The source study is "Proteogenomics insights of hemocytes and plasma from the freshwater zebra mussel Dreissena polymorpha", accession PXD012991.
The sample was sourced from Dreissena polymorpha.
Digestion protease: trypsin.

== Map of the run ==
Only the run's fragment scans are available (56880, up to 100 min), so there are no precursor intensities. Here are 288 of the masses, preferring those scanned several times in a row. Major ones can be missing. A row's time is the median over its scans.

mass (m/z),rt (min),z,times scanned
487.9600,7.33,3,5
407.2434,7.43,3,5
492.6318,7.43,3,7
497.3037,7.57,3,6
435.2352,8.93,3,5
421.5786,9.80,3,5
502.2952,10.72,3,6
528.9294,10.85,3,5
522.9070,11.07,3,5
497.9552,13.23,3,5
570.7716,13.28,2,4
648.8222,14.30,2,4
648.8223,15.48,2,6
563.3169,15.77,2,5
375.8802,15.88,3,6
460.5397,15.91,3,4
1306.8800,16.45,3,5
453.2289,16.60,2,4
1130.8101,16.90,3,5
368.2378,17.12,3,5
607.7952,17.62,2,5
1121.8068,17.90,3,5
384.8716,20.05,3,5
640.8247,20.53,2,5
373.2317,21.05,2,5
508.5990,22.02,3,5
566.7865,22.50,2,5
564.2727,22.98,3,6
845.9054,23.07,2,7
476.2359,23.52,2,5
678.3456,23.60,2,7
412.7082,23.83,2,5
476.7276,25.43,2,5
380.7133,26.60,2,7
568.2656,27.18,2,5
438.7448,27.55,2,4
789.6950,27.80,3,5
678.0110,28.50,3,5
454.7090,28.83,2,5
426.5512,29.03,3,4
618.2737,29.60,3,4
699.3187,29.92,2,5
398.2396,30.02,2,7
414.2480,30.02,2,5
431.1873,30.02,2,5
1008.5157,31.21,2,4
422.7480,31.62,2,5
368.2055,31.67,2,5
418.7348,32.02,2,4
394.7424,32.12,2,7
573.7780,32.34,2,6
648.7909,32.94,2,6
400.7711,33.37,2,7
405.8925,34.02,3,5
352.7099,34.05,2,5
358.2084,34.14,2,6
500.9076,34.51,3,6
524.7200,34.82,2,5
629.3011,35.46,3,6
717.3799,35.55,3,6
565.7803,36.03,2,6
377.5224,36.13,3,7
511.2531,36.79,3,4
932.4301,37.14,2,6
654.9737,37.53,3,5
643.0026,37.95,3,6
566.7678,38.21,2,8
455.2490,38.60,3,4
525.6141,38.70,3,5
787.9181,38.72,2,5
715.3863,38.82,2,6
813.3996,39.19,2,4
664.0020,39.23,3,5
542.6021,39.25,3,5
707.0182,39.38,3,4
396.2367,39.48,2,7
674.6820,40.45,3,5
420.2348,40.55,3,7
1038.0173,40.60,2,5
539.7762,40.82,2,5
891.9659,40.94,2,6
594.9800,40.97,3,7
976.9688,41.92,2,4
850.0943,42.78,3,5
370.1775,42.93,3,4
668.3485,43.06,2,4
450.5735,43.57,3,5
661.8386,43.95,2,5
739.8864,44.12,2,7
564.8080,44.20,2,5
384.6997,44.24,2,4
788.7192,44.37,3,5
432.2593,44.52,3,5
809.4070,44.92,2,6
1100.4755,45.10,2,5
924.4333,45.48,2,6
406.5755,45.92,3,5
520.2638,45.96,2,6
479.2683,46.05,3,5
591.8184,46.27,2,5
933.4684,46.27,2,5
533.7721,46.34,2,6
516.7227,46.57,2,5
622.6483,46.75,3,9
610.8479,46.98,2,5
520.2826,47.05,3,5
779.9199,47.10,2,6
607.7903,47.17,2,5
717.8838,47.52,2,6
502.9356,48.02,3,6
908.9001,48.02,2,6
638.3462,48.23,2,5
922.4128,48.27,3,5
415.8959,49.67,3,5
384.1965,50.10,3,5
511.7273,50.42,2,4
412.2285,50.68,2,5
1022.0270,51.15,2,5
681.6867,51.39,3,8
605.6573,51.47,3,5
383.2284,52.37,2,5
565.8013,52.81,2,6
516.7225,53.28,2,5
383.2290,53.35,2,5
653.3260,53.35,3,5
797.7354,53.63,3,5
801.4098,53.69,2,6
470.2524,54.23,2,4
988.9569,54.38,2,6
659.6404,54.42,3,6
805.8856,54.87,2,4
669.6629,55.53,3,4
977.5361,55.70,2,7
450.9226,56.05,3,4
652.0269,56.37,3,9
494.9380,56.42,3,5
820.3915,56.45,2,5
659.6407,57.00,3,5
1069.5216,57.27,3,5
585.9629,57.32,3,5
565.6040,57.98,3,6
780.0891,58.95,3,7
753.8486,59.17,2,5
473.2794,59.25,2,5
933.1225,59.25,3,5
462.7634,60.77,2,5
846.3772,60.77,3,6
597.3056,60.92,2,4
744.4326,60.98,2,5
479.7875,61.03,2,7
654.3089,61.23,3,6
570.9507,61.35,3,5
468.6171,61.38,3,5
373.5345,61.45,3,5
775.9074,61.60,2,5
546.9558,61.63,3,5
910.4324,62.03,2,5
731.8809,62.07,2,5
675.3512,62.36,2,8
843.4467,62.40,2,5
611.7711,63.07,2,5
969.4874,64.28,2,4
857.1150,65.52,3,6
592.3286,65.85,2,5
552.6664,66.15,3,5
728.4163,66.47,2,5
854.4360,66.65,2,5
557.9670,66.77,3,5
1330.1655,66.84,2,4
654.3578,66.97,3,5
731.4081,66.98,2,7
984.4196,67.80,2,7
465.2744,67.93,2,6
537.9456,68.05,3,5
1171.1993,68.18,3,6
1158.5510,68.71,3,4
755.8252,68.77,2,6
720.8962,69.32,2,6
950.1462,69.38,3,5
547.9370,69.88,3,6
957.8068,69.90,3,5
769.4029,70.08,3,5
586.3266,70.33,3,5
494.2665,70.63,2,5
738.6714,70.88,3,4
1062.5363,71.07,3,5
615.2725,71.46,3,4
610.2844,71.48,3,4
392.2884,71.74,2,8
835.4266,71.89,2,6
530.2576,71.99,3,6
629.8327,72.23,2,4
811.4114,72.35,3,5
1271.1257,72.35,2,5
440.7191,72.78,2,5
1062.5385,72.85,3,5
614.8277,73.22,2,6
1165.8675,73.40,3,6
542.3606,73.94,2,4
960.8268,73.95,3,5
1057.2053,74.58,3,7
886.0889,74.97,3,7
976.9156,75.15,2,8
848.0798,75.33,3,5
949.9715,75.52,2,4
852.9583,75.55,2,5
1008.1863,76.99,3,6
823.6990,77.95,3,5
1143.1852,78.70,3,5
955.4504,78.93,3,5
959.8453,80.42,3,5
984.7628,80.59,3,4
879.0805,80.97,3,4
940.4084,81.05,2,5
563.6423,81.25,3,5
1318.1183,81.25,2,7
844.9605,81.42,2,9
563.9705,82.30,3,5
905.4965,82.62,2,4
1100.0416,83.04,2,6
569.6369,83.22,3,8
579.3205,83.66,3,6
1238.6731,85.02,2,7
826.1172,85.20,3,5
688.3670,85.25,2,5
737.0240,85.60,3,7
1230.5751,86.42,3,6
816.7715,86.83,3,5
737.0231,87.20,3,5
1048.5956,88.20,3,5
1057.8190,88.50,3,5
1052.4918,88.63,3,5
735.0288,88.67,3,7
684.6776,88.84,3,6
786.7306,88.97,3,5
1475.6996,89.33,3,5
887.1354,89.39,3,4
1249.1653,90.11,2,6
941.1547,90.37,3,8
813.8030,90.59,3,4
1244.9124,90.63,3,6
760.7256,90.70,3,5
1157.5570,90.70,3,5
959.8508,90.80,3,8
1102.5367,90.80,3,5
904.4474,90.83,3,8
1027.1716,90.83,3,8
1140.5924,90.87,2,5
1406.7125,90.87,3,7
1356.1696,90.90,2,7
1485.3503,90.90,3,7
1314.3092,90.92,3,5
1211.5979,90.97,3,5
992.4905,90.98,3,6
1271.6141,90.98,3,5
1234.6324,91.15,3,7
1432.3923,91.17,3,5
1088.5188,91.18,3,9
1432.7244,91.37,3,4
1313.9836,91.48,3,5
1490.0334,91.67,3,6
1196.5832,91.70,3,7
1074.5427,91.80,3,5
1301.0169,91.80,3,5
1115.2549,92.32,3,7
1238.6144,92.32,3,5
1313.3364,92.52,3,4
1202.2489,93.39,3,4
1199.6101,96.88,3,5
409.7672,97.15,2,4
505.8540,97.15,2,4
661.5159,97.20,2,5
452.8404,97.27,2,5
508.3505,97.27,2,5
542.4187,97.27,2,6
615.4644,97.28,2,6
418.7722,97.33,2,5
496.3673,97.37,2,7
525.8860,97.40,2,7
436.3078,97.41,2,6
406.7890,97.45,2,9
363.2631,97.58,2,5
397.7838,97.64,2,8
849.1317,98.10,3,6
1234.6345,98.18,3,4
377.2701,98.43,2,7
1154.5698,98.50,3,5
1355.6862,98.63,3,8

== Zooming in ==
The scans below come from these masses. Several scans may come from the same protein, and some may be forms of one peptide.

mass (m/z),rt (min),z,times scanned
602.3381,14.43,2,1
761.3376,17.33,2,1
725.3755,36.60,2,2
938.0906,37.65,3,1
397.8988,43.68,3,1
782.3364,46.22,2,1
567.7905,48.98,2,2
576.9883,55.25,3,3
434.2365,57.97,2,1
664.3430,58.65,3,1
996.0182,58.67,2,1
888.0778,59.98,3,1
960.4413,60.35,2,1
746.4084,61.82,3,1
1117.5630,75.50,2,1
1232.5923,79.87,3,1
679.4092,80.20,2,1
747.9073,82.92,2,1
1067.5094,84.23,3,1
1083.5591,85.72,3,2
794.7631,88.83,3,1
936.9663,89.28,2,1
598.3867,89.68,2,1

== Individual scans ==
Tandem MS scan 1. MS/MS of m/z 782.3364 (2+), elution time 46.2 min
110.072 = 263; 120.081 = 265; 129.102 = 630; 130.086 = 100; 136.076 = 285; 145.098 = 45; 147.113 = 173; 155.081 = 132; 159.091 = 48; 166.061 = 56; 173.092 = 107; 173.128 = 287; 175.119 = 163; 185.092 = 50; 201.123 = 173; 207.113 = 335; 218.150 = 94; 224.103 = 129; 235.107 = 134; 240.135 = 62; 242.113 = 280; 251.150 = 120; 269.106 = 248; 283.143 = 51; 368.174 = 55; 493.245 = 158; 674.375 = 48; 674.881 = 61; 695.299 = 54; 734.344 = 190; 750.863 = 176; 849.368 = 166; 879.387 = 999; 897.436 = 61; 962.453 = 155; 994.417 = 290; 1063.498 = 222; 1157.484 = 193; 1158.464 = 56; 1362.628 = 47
Peptide call: ATSFYDPSSDSGMAK (almost certain, 99%)
Protein: RNA helicase (DPMN_105108, A0A9D4HE82)
Fragment matches: 120.08 is imm. F, 129.10 is y1-H2O, 130.09 is y1-NH3, 136.08 is imm. Y, 145.10 is a2, 147.11 is y1, 155.08 is b2-H2O, 173.09 is b2, 185.09 is internal PS, 201.12 is y2-NH3, 207.11 is internal SF-CO, 218.15 is y2, 235.11 is internal SF, 242.11 is b3-H2O, 493.25 is y5, 695.30 is y7, 879.39 is y9, 994.42 is y10, 1157.48 is y11, 1158.46 is b11

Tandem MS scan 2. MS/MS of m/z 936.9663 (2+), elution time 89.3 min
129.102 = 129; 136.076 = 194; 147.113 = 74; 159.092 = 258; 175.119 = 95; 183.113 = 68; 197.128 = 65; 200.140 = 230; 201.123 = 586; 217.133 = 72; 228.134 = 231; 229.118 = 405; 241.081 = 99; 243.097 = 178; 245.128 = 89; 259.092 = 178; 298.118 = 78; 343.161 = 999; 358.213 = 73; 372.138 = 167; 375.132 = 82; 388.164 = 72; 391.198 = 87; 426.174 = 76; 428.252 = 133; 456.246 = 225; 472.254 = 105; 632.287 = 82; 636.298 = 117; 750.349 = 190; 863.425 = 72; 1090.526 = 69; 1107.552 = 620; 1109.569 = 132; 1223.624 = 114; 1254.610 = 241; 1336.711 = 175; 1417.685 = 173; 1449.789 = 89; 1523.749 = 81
Peptide call: DINIYFPFINC(+57.02)IESK (almost certain, 99%)
Protein: Saposin A-type domain-containing protein (DPMN_152454, A0A9D4FLA4)
Fragment matches: 129.10 is y1-H2O, 136.08 is imm. Y, 147.11 is y1, 200.14 is internal IN-CO, 201.12 is a2, 217.13 is internal FP-CO, 228.13 is internal IN, 229.12 is b2, 245.13 is internal FP, 343.16 is b3, 358.21 is internal PFI, 388.16 is internal INC(+57.02), 391.20 is internal NIY, 428.25 is a4, 456.25 is b4, 472.25 is internal PFIN, 632.29 is internal PFINC(+57.02), 636.30 is y5, 750.35 is y6, 863.43 is b7, 1090.53 is y9-NH3, 1107.55 is y9, 1254.61 is y10, 1417.69 is y11

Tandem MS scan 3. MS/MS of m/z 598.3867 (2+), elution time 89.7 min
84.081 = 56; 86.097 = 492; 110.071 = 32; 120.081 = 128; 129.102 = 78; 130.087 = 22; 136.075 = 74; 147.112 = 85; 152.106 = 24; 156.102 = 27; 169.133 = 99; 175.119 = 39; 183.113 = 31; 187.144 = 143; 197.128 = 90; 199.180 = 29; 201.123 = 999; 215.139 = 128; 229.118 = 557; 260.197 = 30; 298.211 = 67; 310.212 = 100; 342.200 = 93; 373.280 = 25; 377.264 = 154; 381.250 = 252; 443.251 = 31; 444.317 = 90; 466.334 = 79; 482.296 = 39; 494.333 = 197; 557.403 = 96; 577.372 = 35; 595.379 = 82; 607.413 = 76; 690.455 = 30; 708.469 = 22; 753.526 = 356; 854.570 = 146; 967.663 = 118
Peptide call: DILTPVLALIK (almost certain, 99%)
Protein: SYO1-like TPR repeats domain-containing protein (DPMN_177261, A0A9D4IKE0)
Fragment matches: 84.08 is imm. K-NH3, 86.10 is imm. L/I, 129.10 is y1-H2O, 130.09 is y1-NH3, 147.11 is y1, 169.13 is internal PV-CO, 187.14 is internal LT-CO, 197.13 is internal PV, 201.12 is a2, 215.14 is internal LT, 229.12 is b2, 260.20 is y2, 298.21 is internal LAL, 310.21 is internal PVL, 342.20 is b3, 373.28 is y3, 377.26 is y7(2+), 381.25 is internal PVLA, 443.25 is b4, 444.32 is y4, 494.33 is internal PVLAL, 557.40 is y5, 607.41 is internal PVLALI, 753.53 is y7, 854.57 is y8, 967.66 is y9

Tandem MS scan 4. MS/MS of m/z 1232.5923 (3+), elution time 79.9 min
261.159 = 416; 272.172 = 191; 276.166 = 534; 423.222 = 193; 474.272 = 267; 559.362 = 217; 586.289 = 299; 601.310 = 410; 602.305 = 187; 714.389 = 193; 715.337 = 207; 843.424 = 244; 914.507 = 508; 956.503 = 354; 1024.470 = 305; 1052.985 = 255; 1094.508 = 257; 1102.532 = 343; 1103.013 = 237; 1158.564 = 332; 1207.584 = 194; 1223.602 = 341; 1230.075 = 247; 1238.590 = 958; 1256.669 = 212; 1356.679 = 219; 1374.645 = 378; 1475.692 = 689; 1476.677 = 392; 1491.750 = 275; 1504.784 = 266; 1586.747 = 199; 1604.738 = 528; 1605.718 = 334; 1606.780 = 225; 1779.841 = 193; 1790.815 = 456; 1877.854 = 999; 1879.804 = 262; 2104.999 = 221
Peptide call: DGNAM(+15.99)LWDLNEGKHLYTLDGGGIINSLC(+57.02)FSPNR selected as M+2 (about even, 55%); none of these (about even, 45%)
Protein: Small ribosomal subunit protein RACK1 (DPMN_025472, A0A9D4LPD0), if the peptide is right
Fragment matches: 602.31 is y5-H2O, 1094.51 is y9, 1207.58 is y10, 1491.75 is y14, 1606.78 is y15

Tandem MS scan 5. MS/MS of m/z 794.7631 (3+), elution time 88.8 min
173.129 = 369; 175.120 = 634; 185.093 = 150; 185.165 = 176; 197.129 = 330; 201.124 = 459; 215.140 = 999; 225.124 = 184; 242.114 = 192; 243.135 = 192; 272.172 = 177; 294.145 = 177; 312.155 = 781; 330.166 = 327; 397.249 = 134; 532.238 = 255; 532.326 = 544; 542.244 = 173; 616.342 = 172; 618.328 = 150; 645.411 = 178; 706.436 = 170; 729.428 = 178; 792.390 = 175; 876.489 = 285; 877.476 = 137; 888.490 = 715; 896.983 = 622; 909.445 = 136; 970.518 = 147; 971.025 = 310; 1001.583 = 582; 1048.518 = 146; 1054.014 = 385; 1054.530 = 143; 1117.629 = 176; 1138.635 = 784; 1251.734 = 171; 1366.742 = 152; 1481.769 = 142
Peptide call: EISIFPTLDDIHINELPFLR (almost certain, 99%)
Protein: NF-X1-type domain-containing protein (DPMN_070503, A0A9D4BVP2)
Fragment matches: 173.13 is internal IS-CO, 175.12 is y1, 201.12 is internal IS, 215.14 is a2, 225.12 is b2-H2O, 243.14 is b2, 312.16 is b3-H2O, 330.17 is b3, 532.33 is y4, 542.24 is internal PTLDD, 645.41 is y5, 888.49 is y7, 896.98 is y15(2+), 970.52 is y16(2+), 971.03 is y16(2+) 13C, 1001.58 is y8, 1138.64 is y9, 1251.73 is y10, 1366.74 is y11, 1481.77 is y12

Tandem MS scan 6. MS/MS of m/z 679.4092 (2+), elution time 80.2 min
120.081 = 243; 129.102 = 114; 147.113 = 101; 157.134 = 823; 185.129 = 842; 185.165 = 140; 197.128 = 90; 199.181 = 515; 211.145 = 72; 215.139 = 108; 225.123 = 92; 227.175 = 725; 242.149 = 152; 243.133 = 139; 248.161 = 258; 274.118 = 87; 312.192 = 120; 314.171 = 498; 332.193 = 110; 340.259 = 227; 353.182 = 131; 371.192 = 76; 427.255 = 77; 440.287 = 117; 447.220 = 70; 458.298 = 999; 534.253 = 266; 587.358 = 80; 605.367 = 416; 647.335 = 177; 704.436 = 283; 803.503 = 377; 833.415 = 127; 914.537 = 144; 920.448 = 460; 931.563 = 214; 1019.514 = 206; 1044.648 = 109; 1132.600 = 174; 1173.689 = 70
Peptide call: ALELQVVFPLTK (almost certain, 99%)
Protein: Ig-like domain-containing protein (DPMN_093215, A0A9D4R1N1)
Fragment matches: 120.08 is imm. F, 129.10 is y1-H2O, 147.11 is y1, 157.13 is a2, 185.13 is b2, 197.13 is internal LT-H2O, 211.15 is internal PL, 215.14 is internal LT, 225.12 is internal LE-H2O, 242.15 is internal LQ, 243.13 is internal LE, 248.16 is y2, 312.19 is internal PLT, 314.17 is b3, 353.18 is internal ELQ-H2O, 371.19 is internal ELQ, 427.26 is b4, 440.29 is y4-H2O, 458.30 is y4, 605.37 is y5, 704.44 is y6, 803.50 is y7, 914.54 is y8-NH3, 931.56 is y8, 1044.65 is y9, 1173.69 is y10
Likely interfering peptide: LLLVSWISDNAK, 2+, precursor 679.89. Ions: 227.18 is b2, 332.19 is y3, 340.26 is b3, 447.22 is y4, 534.25 is y5, 647.34 is y6, 833.42 is y7, 920.45 is y8, 1019.51 is y9, 1132.60 is y10

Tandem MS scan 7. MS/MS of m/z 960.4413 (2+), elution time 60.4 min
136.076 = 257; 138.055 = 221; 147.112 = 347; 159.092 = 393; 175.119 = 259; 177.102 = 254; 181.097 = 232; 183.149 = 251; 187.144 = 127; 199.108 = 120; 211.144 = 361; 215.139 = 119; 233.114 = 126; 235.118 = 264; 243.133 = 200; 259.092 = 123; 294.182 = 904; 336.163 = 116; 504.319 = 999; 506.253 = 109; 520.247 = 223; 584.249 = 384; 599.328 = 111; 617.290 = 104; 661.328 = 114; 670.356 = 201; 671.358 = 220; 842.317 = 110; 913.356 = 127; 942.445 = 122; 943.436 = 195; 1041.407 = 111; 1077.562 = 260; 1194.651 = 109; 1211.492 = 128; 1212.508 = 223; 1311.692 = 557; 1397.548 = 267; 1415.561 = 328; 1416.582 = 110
Peptide call: no confident match

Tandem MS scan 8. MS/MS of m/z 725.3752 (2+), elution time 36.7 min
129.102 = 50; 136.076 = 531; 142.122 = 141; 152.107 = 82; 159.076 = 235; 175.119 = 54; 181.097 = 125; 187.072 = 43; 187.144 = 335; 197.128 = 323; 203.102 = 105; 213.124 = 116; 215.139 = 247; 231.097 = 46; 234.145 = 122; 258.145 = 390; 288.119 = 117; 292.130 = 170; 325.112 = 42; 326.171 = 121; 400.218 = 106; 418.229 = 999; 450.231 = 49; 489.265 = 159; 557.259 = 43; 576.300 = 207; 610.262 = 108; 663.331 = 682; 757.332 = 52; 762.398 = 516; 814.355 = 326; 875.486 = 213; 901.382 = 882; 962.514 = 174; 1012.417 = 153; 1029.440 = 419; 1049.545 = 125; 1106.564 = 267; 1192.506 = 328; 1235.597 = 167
Peptide call: LTEGSSLVSSAPSSK (almost certain, 99%)
Protein: Ig-like domain-containing protein (DPMN_093215, A0A9D4R1N1)
Fragment matches: 129.10 is y1-H2O, 159.08 is internal SA, 187.07 is internal EG, 187.14 is a2, 197.13 is b2-H2O, 203.10 is internal TE-CO, 215.14 is b2, 231.10 is internal TE, 234.15 is y2, 288.12 is internal TEG, 326.17 is b3-H2O, 400.22 is y4-H2O, 418.23 is y4, 489.27 is y5, 557.26 is b6-H2O, 576.30 is y6, 663.33 is y7, 762.40 is y8, 875.49 is y9, 962.51 is y10, 1049.55 is y11, 1106.56 is y12, 1235.60 is y13

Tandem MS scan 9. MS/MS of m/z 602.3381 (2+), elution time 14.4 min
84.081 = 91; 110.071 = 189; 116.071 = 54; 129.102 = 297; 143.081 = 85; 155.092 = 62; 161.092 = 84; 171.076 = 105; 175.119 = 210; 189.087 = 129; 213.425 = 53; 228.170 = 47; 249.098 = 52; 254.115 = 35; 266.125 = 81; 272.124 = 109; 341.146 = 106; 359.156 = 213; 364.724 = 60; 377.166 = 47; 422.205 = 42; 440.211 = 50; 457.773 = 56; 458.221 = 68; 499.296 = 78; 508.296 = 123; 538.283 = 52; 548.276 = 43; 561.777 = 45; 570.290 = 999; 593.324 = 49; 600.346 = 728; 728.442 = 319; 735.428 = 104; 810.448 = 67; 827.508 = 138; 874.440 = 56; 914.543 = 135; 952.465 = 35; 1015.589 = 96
Peptide call: STTSVKPVTQR (more likely than not, 75%); none of these (less likely, 25%)
Fragment matches: 84.08 is imm. K-NH3, 161.09 is a2, 171.08 is b2-H2O, 175.12 is y1, 189.09 is b2, 228.17 is internal VK, 272.12 is b3-H2O, 359.16 is b4-H2O, 364.72 is y6(2+), 377.17 is b4, 457.77 is y8(2+), 458.22 is b5-H2O, 499.30 is y9-H2O(2+), 508.30 is y9(2+), 600.35 is y5, 728.44 is y6, 827.51 is y7, 914.54 is y8, 1015.59 is y9

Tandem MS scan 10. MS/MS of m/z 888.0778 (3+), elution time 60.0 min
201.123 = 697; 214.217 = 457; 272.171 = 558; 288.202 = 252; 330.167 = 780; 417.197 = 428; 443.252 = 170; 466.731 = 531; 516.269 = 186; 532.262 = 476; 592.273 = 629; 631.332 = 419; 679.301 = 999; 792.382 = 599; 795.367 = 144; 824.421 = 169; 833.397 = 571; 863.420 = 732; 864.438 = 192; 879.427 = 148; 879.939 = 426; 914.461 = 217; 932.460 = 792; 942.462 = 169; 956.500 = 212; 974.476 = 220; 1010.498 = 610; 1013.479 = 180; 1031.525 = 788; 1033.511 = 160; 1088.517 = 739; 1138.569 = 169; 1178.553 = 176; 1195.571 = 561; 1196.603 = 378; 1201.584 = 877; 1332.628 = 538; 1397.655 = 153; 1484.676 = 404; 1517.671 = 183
Peptide call: GHSHIVSDVVM(+15.99)SSDGQFALSGSWDK (almost certain, 99%)
Protein: Small ribosomal subunit protein RACK1 (DPMN_025472, A0A9D4LPD0)
Fragment matches: 201.12 is internal LS, 417.20 is b8(2+), 466.73 is b9(2+), 516.27 is b10(2+), 532.26 is b5, 592.27 is y5, 631.33 is b6, 679.30 is y6, 792.38 is y7, 833.40 is b8, 863.42 is y8, 914.46 is b9-H2O, 932.46 is b9, 1010.50 is y9, 1031.53 is b10, 1138.57 is y10, 1178.55 is b11, 1195.57 is y11, 1397.66 is y13, 1484.68 is y14

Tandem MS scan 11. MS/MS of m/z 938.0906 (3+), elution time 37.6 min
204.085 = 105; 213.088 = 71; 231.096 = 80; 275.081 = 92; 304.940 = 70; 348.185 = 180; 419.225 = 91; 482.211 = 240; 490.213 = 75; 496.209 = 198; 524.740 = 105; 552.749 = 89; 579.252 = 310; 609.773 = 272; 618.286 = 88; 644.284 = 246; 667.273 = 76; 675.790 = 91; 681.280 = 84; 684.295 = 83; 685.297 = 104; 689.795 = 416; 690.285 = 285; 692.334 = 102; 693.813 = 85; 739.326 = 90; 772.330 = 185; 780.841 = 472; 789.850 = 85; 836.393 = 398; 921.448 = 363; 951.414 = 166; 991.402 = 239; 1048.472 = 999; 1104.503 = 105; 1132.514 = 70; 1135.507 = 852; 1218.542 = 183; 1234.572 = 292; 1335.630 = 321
Peptide call: TNHHGHSGYLNC(+57.02)VTVSPDGSLC(+57.02)ASGGK (almost certain, 99%)
Protein: Small ribosomal subunit protein RACK1 (DPMN_025472, A0A9D4LPD0)
Fragment matches: 213.09 is internal PD, 275.08 is internal NC(+57.02), 348.19 is y4, 419.23 is y5, 490.21 is b4, 496.21 is b9(2+), 524.74 is y11(2+), 552.75 is b10(2+), 579.25 is y6, 609.77 is b11(2+), 667.27 is b6-NH3, 681.28 is b12-NH3(2+), 684.30 is b6, 689.80 is b12(2+), 692.33 is y7, 739.33 is b13(2+), 780.84 is b14-H2O(2+), 789.85 is b14(2+), 836.39 is y9, 951.41 is y10, 991.40 is b9, 1048.47 is y11, 1104.50 is b10, 1135.51 is y12, 1218.54 is b11, 1234.57 is y13, 1335.63 is y14

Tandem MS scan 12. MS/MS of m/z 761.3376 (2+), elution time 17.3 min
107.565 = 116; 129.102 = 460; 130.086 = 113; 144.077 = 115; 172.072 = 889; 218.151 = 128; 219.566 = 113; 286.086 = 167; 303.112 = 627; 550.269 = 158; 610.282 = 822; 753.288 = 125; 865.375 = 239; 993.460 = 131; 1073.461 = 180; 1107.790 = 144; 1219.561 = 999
Peptide call: NGMPEKDAETC(+57.02)AAK (almost certain, 99%)
Protein: Saposin A-type domain-containing protein (DPMN_152454, A0A9D4FLA4)
Fragment matches: 129.10 is y1-H2O, 130.09 is y1-NH3, 144.08 is a2, 172.07 is b2, 218.15 is y2, 286.09 is b3-NH3, 303.11 is b3, 550.27 is y5, 610.28 is y11(2+), 865.38 is y8, 993.46 is y9, 1073.46 is b10, 1219.56 is y11

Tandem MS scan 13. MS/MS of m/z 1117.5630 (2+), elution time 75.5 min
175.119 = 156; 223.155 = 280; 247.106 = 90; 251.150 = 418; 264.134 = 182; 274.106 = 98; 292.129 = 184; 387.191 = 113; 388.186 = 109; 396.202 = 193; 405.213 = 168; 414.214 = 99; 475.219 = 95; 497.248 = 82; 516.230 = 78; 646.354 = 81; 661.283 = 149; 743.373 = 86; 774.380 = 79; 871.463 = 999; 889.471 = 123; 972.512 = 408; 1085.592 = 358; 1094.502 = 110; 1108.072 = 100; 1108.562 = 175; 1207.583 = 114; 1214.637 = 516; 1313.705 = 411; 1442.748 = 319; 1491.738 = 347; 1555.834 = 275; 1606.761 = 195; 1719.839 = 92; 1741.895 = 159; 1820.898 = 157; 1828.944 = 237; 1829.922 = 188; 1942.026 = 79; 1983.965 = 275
Peptide call: HLYTLDGGGIINSLC(+57.02)FSPNR (highly likely, 90%)
Protein: Small ribosomal subunit protein RACK1 (DPMN_025472, A0A9D4LPD0)
Fragment matches: 175.12 is y1, 223.16 is a2, 251.15 is b2, 396.20 is b3-H2O, 414.21 is b3, 497.25 is b4-H2O, 743.37 is b6, 1094.50 is y9, 1207.58 is y10, 1491.74 is y14, 1606.76 is y15, 1719.84 is y16, 1820.90 is y17, 1983.97 is y18

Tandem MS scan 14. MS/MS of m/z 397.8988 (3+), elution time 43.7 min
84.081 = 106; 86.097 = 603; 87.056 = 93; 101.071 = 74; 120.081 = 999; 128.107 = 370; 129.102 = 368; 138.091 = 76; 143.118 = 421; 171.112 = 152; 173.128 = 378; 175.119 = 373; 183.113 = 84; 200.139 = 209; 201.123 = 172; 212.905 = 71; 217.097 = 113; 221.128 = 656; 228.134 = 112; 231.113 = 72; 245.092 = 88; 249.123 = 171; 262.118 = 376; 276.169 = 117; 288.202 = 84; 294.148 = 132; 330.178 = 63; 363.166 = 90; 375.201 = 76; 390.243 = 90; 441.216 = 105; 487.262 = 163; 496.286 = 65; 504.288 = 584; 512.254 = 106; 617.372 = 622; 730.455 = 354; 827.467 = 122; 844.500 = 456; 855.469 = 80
Peptide call: VTFNLINSKR (almost certain, 99%)
Protein: Ig-like domain-containing protein (DPMN_093215, A0A9D4R1N1)
Fragment matches: 84.08 is imm. K-NH3, 86.10 is imm. L/I, 87.06 is imm. N, 120.08 is imm. F, 173.13 is a2, 175.12 is y1, 183.11 is b2-H2O, 200.14 is internal NL-CO, 201.12 is b2, 221.13 is internal TF-CO, 228.13 is internal NL, 231.11 is internal TF-H2O, 249.12 is internal TF, 262.12 is internal FN, 330.18 is b3-H2O, 363.17 is internal TFN, 375.20 is internal FNL, 390.24 is y3, 487.26 is y4-NH3, 496.29 is y8(2+), 504.29 is y4, 617.37 is y5, 730.46 is y6, 827.47 is y7-NH3, 844.50 is y7

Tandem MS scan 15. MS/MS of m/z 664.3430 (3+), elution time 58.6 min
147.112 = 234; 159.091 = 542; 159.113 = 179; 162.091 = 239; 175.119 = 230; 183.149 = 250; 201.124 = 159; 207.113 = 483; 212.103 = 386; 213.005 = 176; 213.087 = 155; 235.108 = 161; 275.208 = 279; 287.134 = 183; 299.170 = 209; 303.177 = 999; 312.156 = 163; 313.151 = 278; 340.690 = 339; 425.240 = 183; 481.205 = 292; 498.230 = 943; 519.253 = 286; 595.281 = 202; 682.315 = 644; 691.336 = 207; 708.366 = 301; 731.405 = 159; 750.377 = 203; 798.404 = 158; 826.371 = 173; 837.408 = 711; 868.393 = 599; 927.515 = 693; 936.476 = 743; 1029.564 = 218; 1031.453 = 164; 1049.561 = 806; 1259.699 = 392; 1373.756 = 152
Peptide call: FSPNTANPIIVSSSWDKK (almost certain, 99%)
Protein: Small ribosomal subunit protein RACK1 (DPMN_025472, A0A9D4LPD0)
Fragment matches: 147.11 is y1, 159.09 is imm. W, 207.11 is a2, 235.11 is b2, 275.21 is y2, 287.13 is internal NTA, 313.15 is internal PNT, 498.23 is internal PNTAN, 595.28 is internal PNTANP, 750.38 is y6, 837.41 is y7, 936.48 is y8, 1049.56 is y9, 1259.70 is y11

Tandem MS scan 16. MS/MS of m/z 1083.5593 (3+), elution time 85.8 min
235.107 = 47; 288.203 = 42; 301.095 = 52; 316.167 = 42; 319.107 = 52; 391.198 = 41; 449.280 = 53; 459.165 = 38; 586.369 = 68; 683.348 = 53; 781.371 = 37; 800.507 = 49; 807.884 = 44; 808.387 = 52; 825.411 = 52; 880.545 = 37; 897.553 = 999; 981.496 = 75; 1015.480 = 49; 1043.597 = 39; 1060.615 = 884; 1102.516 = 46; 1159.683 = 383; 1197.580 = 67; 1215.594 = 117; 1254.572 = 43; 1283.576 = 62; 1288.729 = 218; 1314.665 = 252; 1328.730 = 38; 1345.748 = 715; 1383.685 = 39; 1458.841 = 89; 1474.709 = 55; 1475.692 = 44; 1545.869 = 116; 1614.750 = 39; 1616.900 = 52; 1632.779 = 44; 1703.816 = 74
Peptide call: FSVGVSETAHSLVC(+57.02)SAASLGEVYPTLNAILR (almost certain, 99%)
Protein: Ig-like domain-containing protein (DPMN_093215, A0A9D4R1N1)
Fragment matches: 235.11 is b2, 288.20 is y2, 301.10 is internal C(+57.02)SA-H2O, 316.17 is b3-H2O, 319.11 is internal C(+57.02)SA, 391.20 is b4, 449.28 is y8(2+), 586.37 is y5, 781.37 is b15(2+), 800.51 is y7, 807.88 is b16-H2O(2+), 808.39 is b16-H2O(2+) 13C, 897.55 is y8, 1015.48 is b10, 1043.60 is y9-NH3, 1060.62 is y9, 1102.52 is b11, 1159.68 is y10, 1197.58 is b12-H2O, 1215.59 is b12, 1288.73 is y11, 1314.67 is b13, 1328.73 is y12-NH3, 1345.75 is y12, 1458.84 is y13, 1474.71 is b14, 1545.87 is y14, 1614.75 is b16-H2O, 1616.90 is y15, 1632.78 is b16, 1703.82 is b17

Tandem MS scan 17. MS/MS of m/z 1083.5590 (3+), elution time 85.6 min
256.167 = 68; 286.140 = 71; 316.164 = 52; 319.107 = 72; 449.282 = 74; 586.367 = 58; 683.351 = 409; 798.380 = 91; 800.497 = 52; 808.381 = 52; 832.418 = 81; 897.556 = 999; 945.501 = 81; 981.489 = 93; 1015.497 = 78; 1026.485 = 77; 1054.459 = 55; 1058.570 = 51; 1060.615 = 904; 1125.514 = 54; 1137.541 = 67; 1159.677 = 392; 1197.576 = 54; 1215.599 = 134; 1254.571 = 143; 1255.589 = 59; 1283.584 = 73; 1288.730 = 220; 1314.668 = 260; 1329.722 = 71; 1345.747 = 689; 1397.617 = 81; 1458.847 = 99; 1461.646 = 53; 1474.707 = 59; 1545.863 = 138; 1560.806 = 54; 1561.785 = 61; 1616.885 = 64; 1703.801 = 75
The same precursor as scan 16 and at about the same time. The peaks in common include that scan's y8(2+), y9, y10, y11, y12, y13, y14 and y15.
Peptide call: FSVGVSETAHSLVC(+57.02)SAASLGEVYPTLNAILR (highly likely, 90%)
Protein: Ig-like domain-containing protein (DPMN_093215, A0A9D4R1N1)
Fragment matches: 256.17 is internal VGV, 286.14 is internal GEV, 316.16 is b3-H2O, 319.11 is internal C(+57.02)SA, 449.28 is y8(2+), 586.37 is y5, 800.50 is y7, 897.56 is y8, 1015.50 is b10, 1060.62 is y9, 1159.68 is y10, 1197.58 is b12-H2O, 1215.60 is b12, 1288.73 is y11, 1314.67 is b13, 1345.75 is y12, 1458.85 is y13, 1474.71 is b14, 1545.86 is y14, 1616.89 is y15, 1703.80 is b17

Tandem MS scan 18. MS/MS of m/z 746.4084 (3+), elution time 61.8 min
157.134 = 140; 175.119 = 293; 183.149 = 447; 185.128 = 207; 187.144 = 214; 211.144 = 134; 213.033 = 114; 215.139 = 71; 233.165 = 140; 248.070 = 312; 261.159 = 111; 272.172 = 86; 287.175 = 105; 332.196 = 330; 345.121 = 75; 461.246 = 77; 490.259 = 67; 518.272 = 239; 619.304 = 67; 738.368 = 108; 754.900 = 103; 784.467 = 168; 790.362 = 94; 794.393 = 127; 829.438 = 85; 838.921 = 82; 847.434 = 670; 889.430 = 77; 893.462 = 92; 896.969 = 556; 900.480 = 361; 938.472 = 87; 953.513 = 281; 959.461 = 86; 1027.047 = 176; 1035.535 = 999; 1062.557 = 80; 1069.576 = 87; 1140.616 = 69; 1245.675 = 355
Peptide call: not identified

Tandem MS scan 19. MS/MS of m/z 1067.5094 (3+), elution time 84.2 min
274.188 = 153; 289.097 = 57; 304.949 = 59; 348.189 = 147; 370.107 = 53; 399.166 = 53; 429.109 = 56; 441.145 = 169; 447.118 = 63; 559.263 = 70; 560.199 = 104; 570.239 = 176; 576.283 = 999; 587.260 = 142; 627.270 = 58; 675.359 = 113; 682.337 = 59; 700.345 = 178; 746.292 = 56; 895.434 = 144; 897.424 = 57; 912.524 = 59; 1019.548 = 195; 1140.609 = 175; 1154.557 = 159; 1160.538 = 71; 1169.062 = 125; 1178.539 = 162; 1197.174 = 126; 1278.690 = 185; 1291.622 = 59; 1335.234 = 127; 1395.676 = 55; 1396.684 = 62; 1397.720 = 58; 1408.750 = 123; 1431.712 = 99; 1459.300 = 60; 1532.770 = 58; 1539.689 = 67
Peptide call: QAC(+57.02)QVIPDWLDNYAQGAISTAGYVPMNSK selected as M+3 (highly likely, 85%); none of these (less likely, 15%)
Protein: RNA helicase (DPMN_105108, A0A9D4HE82)
Fragment matches: 289.10 is internal C(+57.02)Q, 348.19 is y3, 399.17 is internal PDW, 559.26 is y5-NH3, 570.24 is b5-NH3, 576.28 is y5, 587.26 is b5, 675.36 is y6, 682.34 is b6-H2O, 700.35 is b6, 895.43 is y8, 1154.56 is y11, 1395.68 is y14, 1396.68 is y14 13C

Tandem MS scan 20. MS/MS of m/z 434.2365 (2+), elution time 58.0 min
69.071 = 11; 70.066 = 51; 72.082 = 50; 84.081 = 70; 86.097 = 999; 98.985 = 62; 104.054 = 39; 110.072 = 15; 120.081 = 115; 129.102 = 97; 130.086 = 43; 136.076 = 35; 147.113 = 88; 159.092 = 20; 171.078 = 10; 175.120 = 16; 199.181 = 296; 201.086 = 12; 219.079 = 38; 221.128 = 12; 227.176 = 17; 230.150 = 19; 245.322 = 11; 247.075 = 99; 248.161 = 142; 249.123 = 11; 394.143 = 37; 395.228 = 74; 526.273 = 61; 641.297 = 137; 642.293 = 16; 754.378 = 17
Peptide call: LIDMFTK (almost certain, 99%)
Protein: RNA helicase (DPMN_105108, A0A9D4HE82)
Fragment matches: 84.08 is imm. K-NH3, 86.10 is imm. L/I, 104.05 is imm. M, 120.08 is imm. F, 129.10 is y1-H2O, 130.09 is y1-NH3, 147.11 is y1, 199.18 is a2, 219.08 is internal DM-CO, 221.13 is internal FT-CO, 227.18 is b2, 230.15 is y2-H2O, 247.08 is internal DM, 248.16 is y2, 249.12 is internal FT, 394.14 is internal DMF, 395.23 is y3, 526.27 is y4, 641.30 is y5, 754.38 is y6

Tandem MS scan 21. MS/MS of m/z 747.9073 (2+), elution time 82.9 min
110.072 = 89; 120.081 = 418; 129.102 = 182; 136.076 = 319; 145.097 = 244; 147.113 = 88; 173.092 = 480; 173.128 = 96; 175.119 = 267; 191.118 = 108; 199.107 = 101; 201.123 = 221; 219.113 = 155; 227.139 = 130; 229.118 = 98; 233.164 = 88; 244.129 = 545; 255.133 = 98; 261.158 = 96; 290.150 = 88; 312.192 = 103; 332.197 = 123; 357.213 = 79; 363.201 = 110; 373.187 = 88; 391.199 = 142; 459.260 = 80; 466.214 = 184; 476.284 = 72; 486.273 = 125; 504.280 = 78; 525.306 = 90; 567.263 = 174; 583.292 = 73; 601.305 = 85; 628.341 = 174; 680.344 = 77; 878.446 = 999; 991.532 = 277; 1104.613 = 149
Peptide call: TAAFLLPTLTGMMK (almost certain, 99%)
Protein: RNA helicase (DPMN_105108, A0A9D4HE82)
Fragment matches: 120.08 is imm. F, 129.10 is y1-H2O, 145.10 is a2, 147.11 is y1, 173.09 is b2, 191.12 is internal AF-CO, 199.11 is internal PT, 219.11 is internal AF, 233.16 is internal FL-CO, 244.13 is b3, 261.16 is internal FL, 290.15 is internal AAF, 312.19 is internal LPT, 332.20 is internal AFL, 363.20 is a4, 373.19 is b4-H2O, 391.20 is b4, 466.21 is y4, 476.28 is a5, 486.27 is b5-H2O, 504.28 is b5, 567.26 is y5, 680.34 is y6, 878.45 is y8, 991.53 is y9, 1104.61 is y10

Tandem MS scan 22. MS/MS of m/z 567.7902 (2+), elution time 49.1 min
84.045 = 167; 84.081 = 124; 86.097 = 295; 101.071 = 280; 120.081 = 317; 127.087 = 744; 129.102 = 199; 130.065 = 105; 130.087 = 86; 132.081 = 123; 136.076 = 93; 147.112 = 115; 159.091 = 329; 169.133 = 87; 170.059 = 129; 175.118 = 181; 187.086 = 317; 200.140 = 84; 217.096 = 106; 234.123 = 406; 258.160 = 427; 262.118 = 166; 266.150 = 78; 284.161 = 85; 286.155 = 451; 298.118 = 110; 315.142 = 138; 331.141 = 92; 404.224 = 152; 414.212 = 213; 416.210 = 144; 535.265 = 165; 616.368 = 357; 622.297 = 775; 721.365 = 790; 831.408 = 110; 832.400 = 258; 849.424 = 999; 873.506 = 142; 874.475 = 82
Peptide call: VWQVSMAASR (almost certain, 99%)
Protein: Small ribosomal subunit protein RACK1 (DPMN_025472, A0A9D4LPD0)
Fragment matches: 84.05 is imm. Q-NH3, 101.07 is imm. Q, 159.09 is imm. W, 175.12 is y1, 258.16 is a2, 286.16 is b2, 315.14 is internal WQ, 404.22 is y4, 414.21 is b3, 416.21 is y8-H2O(2+), 535.27 is y5, 622.30 is y6, 721.37 is y7, 831.41 is y8-H2O, 832.40 is y8-NH3, 849.42 is y8

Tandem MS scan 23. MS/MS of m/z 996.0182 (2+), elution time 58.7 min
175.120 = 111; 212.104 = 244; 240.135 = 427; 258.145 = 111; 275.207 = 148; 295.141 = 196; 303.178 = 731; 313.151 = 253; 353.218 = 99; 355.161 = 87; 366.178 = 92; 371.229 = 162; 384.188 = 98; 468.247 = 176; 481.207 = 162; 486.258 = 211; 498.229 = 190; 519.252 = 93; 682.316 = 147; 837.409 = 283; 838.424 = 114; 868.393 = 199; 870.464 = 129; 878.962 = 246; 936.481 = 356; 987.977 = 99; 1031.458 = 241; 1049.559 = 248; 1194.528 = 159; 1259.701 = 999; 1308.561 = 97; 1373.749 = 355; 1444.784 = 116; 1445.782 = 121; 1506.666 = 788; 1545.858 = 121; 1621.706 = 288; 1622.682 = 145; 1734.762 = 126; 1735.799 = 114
Same neutral mass as scan 15, in a different charge state and at about the same time. Shared peaks include scan 15's y2, y7, y8, y9 and y11.
Peptide call: FSPNTANPIIVSSSWDKK (almost certain, 99%)
Protein: Small ribosomal subunit protein RACK1 (DPMN_025472, A0A9D4LPD0)
Fragment matches: 275.21 is y2, 295.14 is internal PNT-H2O, 313.15 is internal PNT, 384.19 is internal PNTA, 498.23 is internal PNTAN, 837.41 is y7, 870.46 is y16-NH3(2+), 878.96 is y16(2+), 936.48 is y8, 1049.56 is y9, 1259.70 is y11, 1373.75 is y12, 1444.78 is y13, 1445.78 is y13 13C, 1545.86 is y14

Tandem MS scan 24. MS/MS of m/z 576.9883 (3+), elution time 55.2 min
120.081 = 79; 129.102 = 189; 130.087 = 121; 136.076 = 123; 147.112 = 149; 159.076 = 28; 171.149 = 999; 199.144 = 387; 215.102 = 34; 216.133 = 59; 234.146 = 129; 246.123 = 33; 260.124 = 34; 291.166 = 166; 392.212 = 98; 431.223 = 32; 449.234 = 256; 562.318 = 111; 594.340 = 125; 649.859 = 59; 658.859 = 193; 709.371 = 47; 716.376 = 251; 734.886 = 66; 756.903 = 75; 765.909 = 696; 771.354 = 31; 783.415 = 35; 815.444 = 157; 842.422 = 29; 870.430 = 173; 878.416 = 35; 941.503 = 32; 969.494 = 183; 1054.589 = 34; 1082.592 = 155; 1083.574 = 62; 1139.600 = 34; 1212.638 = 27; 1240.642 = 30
Peptide call: VVVDELRQEVIGTGSK (almost certain, 99%)
Protein: Small ribosomal subunit protein RACK1 (DPMN_025472, A0A9D4LPD0)
Fragment matches: 129.10 is y1-H2O, 130.09 is y1-NH3, 147.11 is y1, 159.08 is internal GT, 171.15 is a2, 199.14 is b2, 215.10 is internal VD, 216.13 is y2-H2O, 234.15 is y2, 291.17 is y3, 392.21 is y4, 431.22 is y5-H2O, 449.23 is y5, 562.32 is y6, 594.34 is y11(2+), 649.86 is y12-H2O(2+), 658.86 is y12(2+), 716.38 is y13(2+), 756.90 is y14-H2O(2+), 765.91 is y14(2+), 783.42 is b15-NH3(2+), 815.44 is y15(2+)

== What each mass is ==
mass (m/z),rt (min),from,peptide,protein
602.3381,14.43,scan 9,STTSVKPVTQR (uncertain),-
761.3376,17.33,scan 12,NGMPEKDAETC(+57.02)AAK,Saposin A-type domain-containing protein (A0A9D4FLA4)
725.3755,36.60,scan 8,LTEGSSLVSSAPSSK,Ig-like domain-containing protein (A0A9D4R1N1)
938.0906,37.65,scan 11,TNHHGHSGYLNC(+57.02)VTVSPDGSLC(+57.02)ASGGK,Small ribosomal subunit protein RACK1 (A0A9D4LPD0)
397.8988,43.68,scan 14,VTFNLINSKR,Ig-like domain-containing protein (A0A9D4R1N1)
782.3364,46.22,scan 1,ATSFYDPSSDSGMAK,RNA helicase (A0A9D4HE82)
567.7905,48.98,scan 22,VWQVSMAASR,Small ribosomal subunit protein RACK1 (A0A9D4LPD0)
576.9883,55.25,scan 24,VVVDELRQEVIGTGSK,Small ribosomal subunit protein RACK1 (A0A9D4LPD0)
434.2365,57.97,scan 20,LIDMFTK,RNA helicase (A0A9D4HE82)
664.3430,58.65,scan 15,FSPNTANPIIVSSSWDKK,Small ribosomal subunit protein RACK1 (A0A9D4LPD0)
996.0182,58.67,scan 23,FSPNTANPIIVSSSWDKK,Small ribosomal subunit protein RACK1 (A0A9D4LPD0)
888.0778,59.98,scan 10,GHSHIVSDVVM(+15.99)SSDGQFALSGSWDK,Small ribosomal subunit protein RACK1 (A0A9D4LPD0)
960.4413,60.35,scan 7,not assigned,-
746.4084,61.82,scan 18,not assigned,-
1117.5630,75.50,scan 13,HLYTLDGGGIINSLC(+57.02)FSPNR,Small ribosomal subunit protein RACK1 (A0A9D4LPD0)
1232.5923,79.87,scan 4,DGNAM(+15.99)LWDLNEGKHLYTLDGGGIINSLC(+57.02)FSPNR selected as M+2 (uncertain),"Small ribosomal subunit protein RACK1 (A0A9D4LPD0), if the peptide is right"
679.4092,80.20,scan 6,ALELQVVFPLTK,Ig-like domain-containing protein (A0A9D4R1N1)
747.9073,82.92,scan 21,TAAFLLPTLTGMMK,RNA helicase (A0A9D4HE82)
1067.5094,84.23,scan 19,QAC(+57.02)QVIPDWLDNYAQGAISTAGYVPMNSK selected as M+3,RNA helicase (A0A9D4HE82)
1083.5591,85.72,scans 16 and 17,FSVGVSETAHSLVC(+57.02)SAASLGEVYPTLNAILR,Ig-like domain-containing protein (A0A9D4R1N1)
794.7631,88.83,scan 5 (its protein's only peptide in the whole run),EISIFPTLDDIHINELPFLR,NF-X1-type domain-containing protein (A0A9D4BVP2) (rests on one peptide)
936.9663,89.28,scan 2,DINIYFPFINC(+57.02)IESK,Saposin A-type domain-containing protein (A0A9D4FLA4)
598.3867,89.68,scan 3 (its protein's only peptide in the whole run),DILTPVLALIK,SYO1-like TPR repeats domain-containing protein (A0A9D4IKE0) (rests on one peptide)

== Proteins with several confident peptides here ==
- Scans 1, 19, 20 and 21: 4 peptides of RNA helicase (DPMN_105108, A0A9D4HE82). These scans cover residues 78-91, 165-171, 378-392 and 400-428 of its 479 residues.
- Scans 2 and 12: 2 peptides of Saposin A-type domain-containing protein (DPMN_152454, A0A9D4FLA4). These scans cover residues 139-167 of its 257 residues.
- Scans 6, 8, 14, 16 and 17: 4 peptides of Ig-like domain-containing protein (DPMN_093215, A0A9D4R1N1). These scans cover residues 68-82, 126-147 and 218-248 of its 405 residues.
- Scans 10, 11, 13, 15, 22, 23 and 24: 6 peptides of Small ribosomal subunit protein RACK1 (DPMN_025472, A0A9D4LPD0). These scans cover residues 57-81, 152-169, 182-208, 222-241, 261-276 and 305-314 of its 314 residues. Scan 4 may belong here too.